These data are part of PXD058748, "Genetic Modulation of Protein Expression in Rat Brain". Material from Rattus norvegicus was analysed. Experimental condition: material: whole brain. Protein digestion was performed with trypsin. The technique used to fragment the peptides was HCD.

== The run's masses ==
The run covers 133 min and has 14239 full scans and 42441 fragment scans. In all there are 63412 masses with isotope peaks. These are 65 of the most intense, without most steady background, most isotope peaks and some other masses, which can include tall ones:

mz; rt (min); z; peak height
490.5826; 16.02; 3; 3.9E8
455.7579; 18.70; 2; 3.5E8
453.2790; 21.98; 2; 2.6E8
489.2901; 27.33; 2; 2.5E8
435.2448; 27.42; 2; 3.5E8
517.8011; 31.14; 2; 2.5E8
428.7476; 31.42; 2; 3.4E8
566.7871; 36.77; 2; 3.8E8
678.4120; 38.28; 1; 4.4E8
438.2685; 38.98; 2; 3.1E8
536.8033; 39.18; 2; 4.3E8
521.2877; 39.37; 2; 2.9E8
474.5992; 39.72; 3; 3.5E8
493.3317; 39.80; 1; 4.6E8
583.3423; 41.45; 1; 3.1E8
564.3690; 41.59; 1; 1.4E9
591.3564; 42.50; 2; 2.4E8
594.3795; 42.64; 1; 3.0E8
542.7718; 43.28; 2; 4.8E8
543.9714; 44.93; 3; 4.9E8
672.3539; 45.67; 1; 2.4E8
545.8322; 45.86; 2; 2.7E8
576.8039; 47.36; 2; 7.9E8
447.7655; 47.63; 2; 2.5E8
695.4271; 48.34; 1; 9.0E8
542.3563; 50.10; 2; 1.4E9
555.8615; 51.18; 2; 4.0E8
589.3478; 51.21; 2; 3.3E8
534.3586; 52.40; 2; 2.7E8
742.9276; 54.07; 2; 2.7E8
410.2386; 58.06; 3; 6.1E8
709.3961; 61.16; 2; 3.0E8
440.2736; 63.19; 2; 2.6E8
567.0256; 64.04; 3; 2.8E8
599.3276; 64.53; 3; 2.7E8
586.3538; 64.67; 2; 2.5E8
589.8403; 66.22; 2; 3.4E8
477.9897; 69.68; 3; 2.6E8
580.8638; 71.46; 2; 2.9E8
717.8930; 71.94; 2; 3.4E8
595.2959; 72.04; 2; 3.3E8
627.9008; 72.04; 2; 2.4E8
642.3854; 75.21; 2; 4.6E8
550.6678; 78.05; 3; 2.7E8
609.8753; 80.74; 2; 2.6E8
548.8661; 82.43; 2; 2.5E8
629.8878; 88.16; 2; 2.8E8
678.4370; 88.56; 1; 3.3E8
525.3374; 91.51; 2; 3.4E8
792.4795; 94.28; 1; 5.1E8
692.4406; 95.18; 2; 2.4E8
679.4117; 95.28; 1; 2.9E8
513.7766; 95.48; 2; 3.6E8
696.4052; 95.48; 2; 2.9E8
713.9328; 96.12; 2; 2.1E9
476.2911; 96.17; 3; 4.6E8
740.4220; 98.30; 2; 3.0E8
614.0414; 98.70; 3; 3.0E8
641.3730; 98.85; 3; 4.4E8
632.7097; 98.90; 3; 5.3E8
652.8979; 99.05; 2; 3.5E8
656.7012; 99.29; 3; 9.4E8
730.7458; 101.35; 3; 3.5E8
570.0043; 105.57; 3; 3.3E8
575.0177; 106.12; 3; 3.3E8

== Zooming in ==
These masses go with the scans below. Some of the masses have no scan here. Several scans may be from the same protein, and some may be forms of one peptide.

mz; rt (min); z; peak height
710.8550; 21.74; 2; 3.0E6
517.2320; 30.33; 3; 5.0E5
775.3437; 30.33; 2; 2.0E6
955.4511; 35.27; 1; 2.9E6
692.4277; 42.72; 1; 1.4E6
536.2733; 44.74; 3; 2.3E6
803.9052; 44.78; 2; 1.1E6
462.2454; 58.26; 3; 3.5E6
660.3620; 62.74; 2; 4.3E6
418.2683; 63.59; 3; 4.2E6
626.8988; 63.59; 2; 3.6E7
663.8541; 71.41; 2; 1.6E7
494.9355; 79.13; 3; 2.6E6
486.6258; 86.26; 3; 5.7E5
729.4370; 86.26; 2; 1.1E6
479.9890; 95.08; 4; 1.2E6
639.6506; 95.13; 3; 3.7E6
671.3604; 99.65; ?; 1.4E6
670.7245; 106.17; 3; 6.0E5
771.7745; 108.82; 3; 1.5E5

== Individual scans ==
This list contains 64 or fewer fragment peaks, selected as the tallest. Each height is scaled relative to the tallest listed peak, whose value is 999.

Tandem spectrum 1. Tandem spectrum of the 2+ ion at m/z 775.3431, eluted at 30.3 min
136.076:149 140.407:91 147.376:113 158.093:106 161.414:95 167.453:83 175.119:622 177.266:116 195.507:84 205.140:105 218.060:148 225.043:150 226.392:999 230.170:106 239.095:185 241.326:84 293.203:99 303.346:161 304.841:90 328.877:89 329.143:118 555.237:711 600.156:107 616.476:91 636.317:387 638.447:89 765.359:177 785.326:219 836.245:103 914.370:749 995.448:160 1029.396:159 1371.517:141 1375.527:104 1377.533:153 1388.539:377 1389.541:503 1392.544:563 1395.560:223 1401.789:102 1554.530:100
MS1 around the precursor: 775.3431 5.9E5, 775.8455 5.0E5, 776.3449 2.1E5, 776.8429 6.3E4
Peak annotations:
914.370,y(7)
555.237,y(4)
175.119,y(1)
636.317,b(3)
785.326,y(6)
765.359,b(4)
995.448,b(6)
1029.396,y(8)
136.076,imm(Y)
158.093,y(1)-NH3
Suggested sequence: (+304.21)-SEDETEYGC(+57.02)R
Posterior probability: 99%
Other possibilities: -

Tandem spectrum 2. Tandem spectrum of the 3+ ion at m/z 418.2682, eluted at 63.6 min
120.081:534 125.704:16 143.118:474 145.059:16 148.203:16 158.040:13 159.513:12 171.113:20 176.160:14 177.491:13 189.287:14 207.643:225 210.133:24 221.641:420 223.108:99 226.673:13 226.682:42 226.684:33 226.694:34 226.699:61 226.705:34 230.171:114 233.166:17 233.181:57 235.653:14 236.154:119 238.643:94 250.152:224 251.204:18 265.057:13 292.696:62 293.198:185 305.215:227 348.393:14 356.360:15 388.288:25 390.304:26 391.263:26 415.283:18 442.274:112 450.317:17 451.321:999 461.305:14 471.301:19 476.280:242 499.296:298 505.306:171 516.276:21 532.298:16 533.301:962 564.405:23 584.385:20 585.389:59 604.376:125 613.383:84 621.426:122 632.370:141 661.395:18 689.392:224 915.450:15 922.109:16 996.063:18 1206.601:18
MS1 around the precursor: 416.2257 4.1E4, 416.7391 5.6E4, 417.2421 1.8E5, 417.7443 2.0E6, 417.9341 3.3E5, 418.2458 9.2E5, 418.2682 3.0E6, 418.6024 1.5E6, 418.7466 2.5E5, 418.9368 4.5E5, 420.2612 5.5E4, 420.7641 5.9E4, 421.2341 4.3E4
Peak annotations:
451.321,y(1)
533.301,b(3)
143.118,GI-CO internal
476.280,b(2)
305.215,tag ion
689.392,b(5)
505.306,a(3)
632.370,b(4)
604.376,a(4)
621.426,y(3)
391.263,a(1)
564.405,y(2)
516.276,b(3)-NH3
171.113,GI internal
661.395,a(5)
Suggested sequence: (+304.21)-NGGVGIK(+304.21)
Posterior probability: 95%
Other possibilities: -

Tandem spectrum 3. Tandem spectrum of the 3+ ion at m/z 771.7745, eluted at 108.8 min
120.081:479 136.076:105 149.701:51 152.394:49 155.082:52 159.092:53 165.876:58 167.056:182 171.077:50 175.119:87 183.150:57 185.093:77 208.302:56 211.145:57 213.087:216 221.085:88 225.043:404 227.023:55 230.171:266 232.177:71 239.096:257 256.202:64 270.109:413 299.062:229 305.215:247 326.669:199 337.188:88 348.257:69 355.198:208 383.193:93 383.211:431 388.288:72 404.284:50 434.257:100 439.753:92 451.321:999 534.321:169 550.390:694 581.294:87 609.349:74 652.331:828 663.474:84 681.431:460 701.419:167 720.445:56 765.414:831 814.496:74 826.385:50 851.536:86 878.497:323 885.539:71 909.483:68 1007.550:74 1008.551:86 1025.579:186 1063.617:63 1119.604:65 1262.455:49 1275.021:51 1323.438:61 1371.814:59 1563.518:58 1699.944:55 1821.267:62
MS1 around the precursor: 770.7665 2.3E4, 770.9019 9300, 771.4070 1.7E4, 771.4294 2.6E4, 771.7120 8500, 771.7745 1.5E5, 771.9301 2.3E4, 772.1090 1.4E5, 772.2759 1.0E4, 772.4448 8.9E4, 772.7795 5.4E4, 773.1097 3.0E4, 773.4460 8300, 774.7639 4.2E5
Peak annotations:
451.321,y(1)
765.414,b(4)
652.331,b(3)
550.390,y(2)
681.431,y(3)
270.109,PDG internal
878.497,b(5)
305.215,tag ion
213.087,PD internal
701.419,b(4)-CH4SO
434.257,b(1)
383.193,LPDG internal
581.294,b(2)
851.536,y(5)
185.093,PD-CO internal
814.496,b(5)-CH4SO
885.539,b(6)-CH4SO
1119.604,b(8)-H2O
1063.617,y(7)
183.150,LP-CO internal
211.145,LP internal
Suggested sequence: (+304.21)-EM(+15.99)ALLATSLPDGIMVK(+304.21)
Posterior probability: 99%
Other possibilities: -

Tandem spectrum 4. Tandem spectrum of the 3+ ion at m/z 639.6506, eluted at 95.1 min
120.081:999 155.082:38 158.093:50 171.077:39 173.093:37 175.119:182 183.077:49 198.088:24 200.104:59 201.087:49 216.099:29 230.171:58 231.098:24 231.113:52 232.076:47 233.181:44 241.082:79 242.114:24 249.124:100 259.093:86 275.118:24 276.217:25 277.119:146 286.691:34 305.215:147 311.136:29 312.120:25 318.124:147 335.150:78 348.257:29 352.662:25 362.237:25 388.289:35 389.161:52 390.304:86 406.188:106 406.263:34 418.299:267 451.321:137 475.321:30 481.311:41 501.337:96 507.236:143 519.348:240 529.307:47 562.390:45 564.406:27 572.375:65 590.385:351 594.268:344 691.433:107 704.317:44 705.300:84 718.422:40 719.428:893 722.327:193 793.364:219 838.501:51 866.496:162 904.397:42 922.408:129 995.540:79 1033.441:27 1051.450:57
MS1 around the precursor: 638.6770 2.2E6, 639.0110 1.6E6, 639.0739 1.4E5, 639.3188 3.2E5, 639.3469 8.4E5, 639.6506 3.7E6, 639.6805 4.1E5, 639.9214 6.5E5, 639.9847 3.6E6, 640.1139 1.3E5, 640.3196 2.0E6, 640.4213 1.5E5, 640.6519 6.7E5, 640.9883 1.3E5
Peak annotations:
120.081,imm(F)
719.428,b(4)
590.385,b(3)
594.268,y(5)
418.299,b(1)
519.348,b(2)
793.364,y(7)
722.327,y(6)
175.119,y(1)
866.496,b(5)
318.124,y(2)-NH3
305.215,tag ion
277.119,EF internal
507.236,y(4)
922.408,y(8)
691.433,a(4)
406.188,y(3)
249.124,EF-CO internal
501.337,b(2)-H2O
390.304,a(1)
259.093,EE internal
705.300,y(6)-NH3
995.540,b(6)
241.082,EE-H2O internal
335.150,y(2)
572.375,b(3)-H2O
200.104,AQ internal
1051.450,y(9)
389.161,y(3)-NH3
838.501,a(5)
158.093,y(1)-NH3
201.087,AE internal
183.077,AE-H2O internal
232.076,AC(+57.02) internal
562.390,a(3)
704.317,y(6)-H2O
904.397,y(8)-H2O
155.082,TA-H2O internal
173.093,TA internal
216.099,QS internal
1033.441,y(9)-H2O
352.662,y(6)-H2O++
231.098,EE-CO internal
198.088,QS-H2O internal
Suggested sequence: (+304.21)-LTAEFEEAQSTAC(+57.02)R
Posterior probability: 99%
Other possibilities: -

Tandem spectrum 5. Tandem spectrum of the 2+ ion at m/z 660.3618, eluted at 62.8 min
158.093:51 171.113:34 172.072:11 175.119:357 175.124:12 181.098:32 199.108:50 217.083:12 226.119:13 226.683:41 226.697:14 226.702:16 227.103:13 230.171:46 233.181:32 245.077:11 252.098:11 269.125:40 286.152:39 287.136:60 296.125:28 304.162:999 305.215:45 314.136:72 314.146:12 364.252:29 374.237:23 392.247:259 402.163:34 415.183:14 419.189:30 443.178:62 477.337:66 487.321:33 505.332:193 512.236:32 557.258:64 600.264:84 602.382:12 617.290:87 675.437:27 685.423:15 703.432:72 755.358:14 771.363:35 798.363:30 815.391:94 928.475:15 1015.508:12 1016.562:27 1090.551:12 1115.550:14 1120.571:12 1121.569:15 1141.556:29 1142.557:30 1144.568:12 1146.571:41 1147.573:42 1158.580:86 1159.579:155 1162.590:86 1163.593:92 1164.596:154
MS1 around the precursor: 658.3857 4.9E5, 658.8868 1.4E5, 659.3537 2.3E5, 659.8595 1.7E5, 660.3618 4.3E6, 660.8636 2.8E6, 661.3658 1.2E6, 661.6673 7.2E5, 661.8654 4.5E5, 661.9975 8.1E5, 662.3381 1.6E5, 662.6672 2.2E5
Peak annotations:
304.162,y(2)
175.119,y(1)
392.247,b(1)
505.332,b(2)
815.391,y(7)
617.290,y(5)
600.264,y(5)-NH3
314.136,PTD internal
703.432,b(4)
477.337,a(2)
443.178,PTDE internal
287.136,y(2)-NH3
158.093,y(1)-NH3
199.108,PT internal
305.215,tag ion
286.152,y(2)-H2O
402.163,y(3)-NH3
171.113,PT-CO internal
487.321,b(2)-H2O
181.098,PT-H2O internal
512.236,PTPTD internal
798.363,y(7)-NH3
419.189,y(3)
364.252,a(1)
296.125,PTD-H2O internal
1016.562,b(7)
675.437,a(4)
928.475,y(8)
685.423,b(4)-H2O
415.183,TPTD internal
602.382,b(3)
217.083,TD internal
245.077,DE internal
Suggested sequence: (+304.21)-SLPTPTDER
Posterior probability: 99%
Other possibilities: -

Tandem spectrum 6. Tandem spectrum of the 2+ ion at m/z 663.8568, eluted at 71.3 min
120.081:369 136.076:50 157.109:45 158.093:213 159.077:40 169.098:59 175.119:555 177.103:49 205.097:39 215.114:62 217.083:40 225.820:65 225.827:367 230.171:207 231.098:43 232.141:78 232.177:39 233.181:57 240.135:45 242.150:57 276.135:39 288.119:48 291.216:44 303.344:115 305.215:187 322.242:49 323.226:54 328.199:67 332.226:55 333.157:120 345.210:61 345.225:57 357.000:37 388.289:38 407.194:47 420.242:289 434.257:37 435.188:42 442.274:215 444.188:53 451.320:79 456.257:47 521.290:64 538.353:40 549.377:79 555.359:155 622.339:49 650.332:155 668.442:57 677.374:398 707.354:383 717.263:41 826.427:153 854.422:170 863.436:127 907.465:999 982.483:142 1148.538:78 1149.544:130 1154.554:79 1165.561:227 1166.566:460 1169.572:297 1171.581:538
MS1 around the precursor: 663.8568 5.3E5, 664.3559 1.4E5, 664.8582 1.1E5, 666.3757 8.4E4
Peak annotations:
907.465,y(8)
175.119,y(1)
677.374,y(6)
707.354,b(4)
120.081,imm(F)
420.242,b(1)
158.093,y(1)-NH3
305.215,tag ion
854.422,b(5)
650.332,b(3)
826.427,a(5)
982.483,b(6)
333.157,GFQ internal
232.141,y(2)
328.199,y(3)-NH3
521.290,b(2)
215.114,y(2)-NH3
242.150,QI internal
345.225,y(3)
622.339,a(3)
177.103,GF-CO internal
288.119,TEG internal
456.257,y(4)-NH3
157.109,y(1)-H2O
231.098,TE internal
435.188,TEGF internal
276.135,FQ internal
205.097,GF internal
Suggested sequence: (+304.21)-DTEGFQIGR
Posterior probability: 99%
Other possibilities: -

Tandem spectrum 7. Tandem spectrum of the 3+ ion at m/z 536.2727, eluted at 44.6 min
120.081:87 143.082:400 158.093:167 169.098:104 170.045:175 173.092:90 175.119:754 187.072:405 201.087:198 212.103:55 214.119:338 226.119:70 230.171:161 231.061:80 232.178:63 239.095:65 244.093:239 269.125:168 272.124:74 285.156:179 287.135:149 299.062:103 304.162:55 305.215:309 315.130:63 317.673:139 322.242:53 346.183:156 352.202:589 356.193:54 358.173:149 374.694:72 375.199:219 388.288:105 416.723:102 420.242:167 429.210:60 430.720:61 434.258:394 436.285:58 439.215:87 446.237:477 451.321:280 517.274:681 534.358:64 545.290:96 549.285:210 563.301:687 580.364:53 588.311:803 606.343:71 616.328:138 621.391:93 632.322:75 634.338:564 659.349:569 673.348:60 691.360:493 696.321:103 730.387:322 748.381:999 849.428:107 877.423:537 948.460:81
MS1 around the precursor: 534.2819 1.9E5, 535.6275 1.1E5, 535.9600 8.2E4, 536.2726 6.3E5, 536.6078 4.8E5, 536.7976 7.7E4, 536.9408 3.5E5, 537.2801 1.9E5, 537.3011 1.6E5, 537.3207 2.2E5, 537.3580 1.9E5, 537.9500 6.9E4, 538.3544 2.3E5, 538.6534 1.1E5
Peak annotations:
748.381,b(5)
588.311,y(6)
175.119,y(1)
563.301,b(2)
517.274,y(5)
659.349,y(7)
634.338,b(3)
877.423,b(6)
691.360,b(4)
446.237,y(4)
187.072,GE internal
143.082,AA internal
434.258,b(1)
214.119,AAA internal
730.387,y(8)
305.215,tag ion
244.093,GGE internal
375.199,y(3)
201.087,EA internal
285.156,AAAA internal
158.093,y(1)-NH3
287.135,y(2)-NH3
358.173,y(3)-NH3
616.328,b(3)-H2O
849.428,a(6)
545.290,b(2)-H2O
173.092,EA-CO internal
948.460,b(7)
272.124,EAA internal
606.343,a(3)
315.130,EAGG internal
673.348,b(4)-H2O
429.210,y(4)-NH3
304.162,y(2)
Suggested sequence: (+304.21)-EEAGGEAAAAAAER
Posterior probability: 99%
Other possibilities: -

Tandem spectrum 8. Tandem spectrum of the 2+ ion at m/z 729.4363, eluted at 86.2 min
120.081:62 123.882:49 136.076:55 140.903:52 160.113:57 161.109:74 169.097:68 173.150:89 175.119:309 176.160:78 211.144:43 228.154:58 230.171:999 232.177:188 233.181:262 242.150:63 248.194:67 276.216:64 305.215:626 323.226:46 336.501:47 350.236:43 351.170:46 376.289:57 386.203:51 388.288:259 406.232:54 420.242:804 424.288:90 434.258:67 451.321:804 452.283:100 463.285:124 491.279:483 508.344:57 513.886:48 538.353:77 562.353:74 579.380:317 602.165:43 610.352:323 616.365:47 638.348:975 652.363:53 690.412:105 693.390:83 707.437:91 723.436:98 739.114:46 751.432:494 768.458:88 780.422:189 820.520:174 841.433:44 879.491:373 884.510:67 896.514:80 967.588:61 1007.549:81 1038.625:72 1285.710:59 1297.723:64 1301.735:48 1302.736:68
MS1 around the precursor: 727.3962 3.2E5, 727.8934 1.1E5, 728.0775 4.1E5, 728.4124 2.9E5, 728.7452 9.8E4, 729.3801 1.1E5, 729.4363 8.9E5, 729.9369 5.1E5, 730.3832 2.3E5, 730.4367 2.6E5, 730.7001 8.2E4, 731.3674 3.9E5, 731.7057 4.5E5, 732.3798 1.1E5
Peak annotations:
638.348,b(3)
420.242,b(1)
451.321,y(1)
305.215,tag ion
751.432,b(4)
491.279,b(2)
879.491,b(5)
610.352,a(3)
579.380,y(2)
820.520,y(4)
463.285,a(2)
690.412,y(3)-NH3
723.436,a(4)
707.437,y(3)
1007.549,b(6)
562.353,y(2)-NH3
1038.625,y(6)
242.150,LQ internal
120.081,imm(F)
967.588,y(5)
Suggested sequence: (+304.21)-DAFLQQK(+304.21)
Posterior probability: 98%
Other possibilities: -

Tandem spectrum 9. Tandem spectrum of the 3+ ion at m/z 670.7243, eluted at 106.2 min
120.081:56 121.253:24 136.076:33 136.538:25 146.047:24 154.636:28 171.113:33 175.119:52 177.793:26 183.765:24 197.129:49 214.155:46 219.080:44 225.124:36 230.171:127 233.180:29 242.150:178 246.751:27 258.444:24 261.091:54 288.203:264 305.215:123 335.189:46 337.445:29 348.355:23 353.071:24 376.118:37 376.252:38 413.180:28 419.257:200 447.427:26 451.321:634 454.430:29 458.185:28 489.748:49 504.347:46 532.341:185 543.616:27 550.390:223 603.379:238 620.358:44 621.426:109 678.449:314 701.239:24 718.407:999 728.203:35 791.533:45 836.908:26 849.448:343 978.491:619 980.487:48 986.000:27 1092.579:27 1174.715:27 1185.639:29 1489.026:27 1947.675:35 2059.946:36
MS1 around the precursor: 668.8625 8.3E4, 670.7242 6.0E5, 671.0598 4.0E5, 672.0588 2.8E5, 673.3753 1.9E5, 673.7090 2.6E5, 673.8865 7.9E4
Peak annotations:
718.407,b(4)
451.321,y(1)
978.491,b(6)
849.448,b(5)
678.449,y(4)
603.379,b(3)
550.390,y(2)
419.257,b(1)
532.341,b(2)
242.150,IQ internal
305.215,tag ion
621.426,y(3)
261.091,ME internal
214.155,IQ-CO internal
504.347,a(2)
791.533,y(5)
376.118,DME internal
171.113,LG internal
Suggested sequence: (+304.21)-NLADMEIQLGAVK(+304.21)
Posterior probability: 99%
Other possibilities: -

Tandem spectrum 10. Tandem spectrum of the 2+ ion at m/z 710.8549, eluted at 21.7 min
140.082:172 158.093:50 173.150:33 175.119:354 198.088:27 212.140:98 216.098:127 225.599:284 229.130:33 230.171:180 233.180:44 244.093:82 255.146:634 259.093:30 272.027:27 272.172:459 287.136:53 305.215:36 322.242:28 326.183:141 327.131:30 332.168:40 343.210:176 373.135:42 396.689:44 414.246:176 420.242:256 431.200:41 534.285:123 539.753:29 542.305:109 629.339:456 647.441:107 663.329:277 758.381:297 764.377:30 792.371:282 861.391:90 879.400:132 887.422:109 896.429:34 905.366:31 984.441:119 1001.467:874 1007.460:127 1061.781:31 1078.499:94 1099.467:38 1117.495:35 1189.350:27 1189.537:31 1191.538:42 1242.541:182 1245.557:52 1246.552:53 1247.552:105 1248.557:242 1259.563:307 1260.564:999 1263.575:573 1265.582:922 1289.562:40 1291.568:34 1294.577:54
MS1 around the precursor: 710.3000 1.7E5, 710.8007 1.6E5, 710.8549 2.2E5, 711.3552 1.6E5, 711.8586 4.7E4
Peak annotations:
1001.467,y(9)
255.146,y(2)-NH3
272.172,y(2)
629.339,y(6)
175.119,y(1)
758.381,y(7)
792.371,b(4)
663.329,b(3)
420.242,b(1)
414.246,y(4)
343.210,y(3)
326.183,y(3)-NH3
879.400,b(5)
216.098,SQ internal
1007.460,b(6)
534.285,b(2)
984.441,y(9)-NH3
887.422,y(8)
542.305,y(5)
1078.499,b(7)
861.391,b(5)-H2O
244.093,NE internal
287.136,SQA internal
158.093,y(1)-NH3
373.135,NEE internal
305.215,tag ion
764.377,a(4)
259.093,EE internal
198.088,SQ-H2O internal
Suggested sequence: (+304.21)-DNEESQAAPR
Posterior probability: 99%
Other possibilities: -

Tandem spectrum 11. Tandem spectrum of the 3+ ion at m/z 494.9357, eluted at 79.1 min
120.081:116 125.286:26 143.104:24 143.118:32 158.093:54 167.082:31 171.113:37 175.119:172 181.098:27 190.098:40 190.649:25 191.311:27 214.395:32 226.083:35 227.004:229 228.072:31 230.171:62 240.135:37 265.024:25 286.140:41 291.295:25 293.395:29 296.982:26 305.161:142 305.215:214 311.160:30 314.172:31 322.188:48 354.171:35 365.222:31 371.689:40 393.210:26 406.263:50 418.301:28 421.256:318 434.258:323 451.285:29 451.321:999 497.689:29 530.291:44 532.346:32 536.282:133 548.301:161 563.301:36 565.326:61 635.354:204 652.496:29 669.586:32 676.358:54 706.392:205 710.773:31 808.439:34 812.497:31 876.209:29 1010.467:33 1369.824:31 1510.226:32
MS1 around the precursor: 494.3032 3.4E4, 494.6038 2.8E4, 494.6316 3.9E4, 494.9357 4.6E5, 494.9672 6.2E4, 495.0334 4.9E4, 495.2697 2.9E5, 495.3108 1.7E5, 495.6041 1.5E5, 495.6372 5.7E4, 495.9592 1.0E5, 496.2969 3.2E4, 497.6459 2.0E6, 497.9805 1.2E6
Peak annotations:
434.258,b(1)
421.256,y(3)
305.215,tag ion
706.392,y(6)
635.354,y(5)
175.119,y(1)
548.301,b(2)
305.161,y(2)-NH3
536.282,y(4)
120.081,imm(F)
676.358,b(3)
158.093,y(1)-NH3
406.263,a(1)
322.188,y(2)
530.291,b(2)-H2O
286.140,AVD internal
171.113,AV internal
143.118,AV-CO internal
314.172,VDV internal
Suggested sequence: (+304.21)-ENQTAVDVFR
Posterior probability: 99%
Other possibilities: -

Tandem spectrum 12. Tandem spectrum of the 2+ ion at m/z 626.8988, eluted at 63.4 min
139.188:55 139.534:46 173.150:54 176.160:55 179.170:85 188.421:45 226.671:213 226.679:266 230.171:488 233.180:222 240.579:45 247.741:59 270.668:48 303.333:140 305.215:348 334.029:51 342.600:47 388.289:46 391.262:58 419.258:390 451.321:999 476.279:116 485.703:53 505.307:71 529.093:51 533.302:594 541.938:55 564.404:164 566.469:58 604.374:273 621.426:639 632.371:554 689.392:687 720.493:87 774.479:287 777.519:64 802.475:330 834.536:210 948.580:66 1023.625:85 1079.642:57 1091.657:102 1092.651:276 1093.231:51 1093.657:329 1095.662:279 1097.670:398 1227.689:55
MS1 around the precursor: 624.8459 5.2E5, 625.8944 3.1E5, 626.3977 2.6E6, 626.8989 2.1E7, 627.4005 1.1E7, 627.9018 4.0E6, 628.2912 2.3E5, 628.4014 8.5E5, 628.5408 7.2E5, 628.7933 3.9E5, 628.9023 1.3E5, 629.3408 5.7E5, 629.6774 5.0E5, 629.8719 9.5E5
Same neutral mass as scan 2, at another charge and at about the same time. Recurring here: scan 2's b(2), b(3), b(4), b(5), y(1), y(2) and y(3).
Peak annotations:
451.321,y(1)
689.392,b(5)
621.426,y(3)
533.302,b(3)
632.371,b(4)
419.258,b(1)
305.215,tag ion
802.475,b(6)
774.479,a(6)
604.374,a(4)
834.536,y(6)
564.404,y(2)
476.279,b(2)
720.493,y(4)
505.307,a(3)
777.519,y(5)
391.262,a(1)
Suggested sequence: (+304.21)-NGGVGIK(+304.21)
Posterior probability: 99%
Other possibilities: -

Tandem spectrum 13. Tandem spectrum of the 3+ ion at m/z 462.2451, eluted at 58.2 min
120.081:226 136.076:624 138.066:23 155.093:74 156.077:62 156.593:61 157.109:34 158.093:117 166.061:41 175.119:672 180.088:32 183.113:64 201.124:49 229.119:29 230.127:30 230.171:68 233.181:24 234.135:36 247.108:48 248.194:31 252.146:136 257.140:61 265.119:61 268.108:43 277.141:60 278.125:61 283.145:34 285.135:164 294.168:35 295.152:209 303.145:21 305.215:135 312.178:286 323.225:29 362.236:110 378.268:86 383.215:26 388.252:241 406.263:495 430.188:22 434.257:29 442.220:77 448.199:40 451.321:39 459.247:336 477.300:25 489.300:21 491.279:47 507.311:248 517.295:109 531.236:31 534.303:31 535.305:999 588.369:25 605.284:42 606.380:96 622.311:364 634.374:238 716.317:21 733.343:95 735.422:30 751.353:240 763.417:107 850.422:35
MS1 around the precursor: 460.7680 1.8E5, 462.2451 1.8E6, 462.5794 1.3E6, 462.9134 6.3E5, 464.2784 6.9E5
Peak annotations:
535.305,b(2)
175.119,y(1)
136.076,imm(Y)
406.263,b(1)
622.311,y(4)
459.247,y(3)
312.178,y(2)
507.311,a(2)
751.353,y(5)
634.374,b(3)
120.081,imm(F)
295.152,y(2)-NH3
285.135,FH internal
305.215,tag ion
158.093,y(1)-NH3
517.295,b(2)-H2O
763.417,b(4)
606.380,a(3)
733.343,y(5)-H2O
378.268,a(1)
442.220,y(3)-NH3
257.140,FH-CO internal
156.593,y(2)++
201.124,EV-CO internal
605.284,y(4)-NH3
448.199,YFH internal
294.168,y(2)-H2O
850.422,y(6)
157.109,y(1)-H2O
735.422,a(4)
230.127,y(3)++
229.119,EV internal
303.145,y(4)-NH3++
Suggested sequence: (+304.21)-TEVEYFHR
Posterior probability: 99%
Other possibilities: -

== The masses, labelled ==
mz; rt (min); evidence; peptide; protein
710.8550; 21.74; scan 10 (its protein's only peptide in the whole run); (+304.21)-DNEESQAAPR; Tdrd3 (rests on one peptide)
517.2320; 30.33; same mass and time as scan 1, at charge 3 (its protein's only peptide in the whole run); (+304.21)-SEDETEYGC(+57.02)R; Cert1 (rests on one peptide)
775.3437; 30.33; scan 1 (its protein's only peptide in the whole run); (+304.21)-SEDETEYGC(+57.02)R; Cert1 (rests on one peptide)
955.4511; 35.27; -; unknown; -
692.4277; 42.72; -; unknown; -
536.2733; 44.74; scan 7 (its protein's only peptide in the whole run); (+304.21)-EEAGGEAAAAAAER; Arid1a (rests on one peptide)
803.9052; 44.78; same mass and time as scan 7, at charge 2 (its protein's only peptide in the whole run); (+304.21)-EEAGGEAAAAAAER; Arid1a (rests on one peptide)
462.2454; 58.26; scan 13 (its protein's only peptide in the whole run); (+304.21)-TEVEYFHR; Vps13a (rests on one peptide)
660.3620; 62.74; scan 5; (+304.21)-SLPTPTDER; Prrc2c
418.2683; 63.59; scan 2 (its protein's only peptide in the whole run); (+304.21)-NGGVGIK(+304.21); Hsph1 (rests on one peptide)
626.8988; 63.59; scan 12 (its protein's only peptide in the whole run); (+304.21)-NGGVGIK(+304.21); Hsph1 (rests on one peptide)
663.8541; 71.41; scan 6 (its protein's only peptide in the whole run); (+304.21)-DTEGFQIGR; Acadsb (rests on one peptide)
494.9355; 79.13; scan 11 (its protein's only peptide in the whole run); (+304.21)-ENQTAVDVFR; Rheb (rests on one peptide)
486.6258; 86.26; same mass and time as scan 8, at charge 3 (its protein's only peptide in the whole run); (+304.21)-DAFLQQK(+304.21); Washc4 (rests on one peptide)
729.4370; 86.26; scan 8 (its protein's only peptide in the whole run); (+304.21)-DAFLQQK(+304.21); Washc4 (rests on one peptide)
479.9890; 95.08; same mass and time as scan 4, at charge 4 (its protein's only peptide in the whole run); (+304.21)-LTAEFEEAQSTAC(+57.02)R; Rrbp1 (rests on one peptide)
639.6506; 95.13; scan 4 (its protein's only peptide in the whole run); (+304.21)-LTAEFEEAQSTAC(+57.02)R; Rrbp1 (rests on one peptide)
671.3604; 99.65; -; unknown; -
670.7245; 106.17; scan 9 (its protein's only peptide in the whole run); (+304.21)-NLADMEIQLGAVK(+304.21); Abcc8 (rests on one peptide)
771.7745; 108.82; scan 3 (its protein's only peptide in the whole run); (+304.21)-EM(+15.99)ALLATSLPDGIMVK(+304.21); Ube2o (rests on one peptide)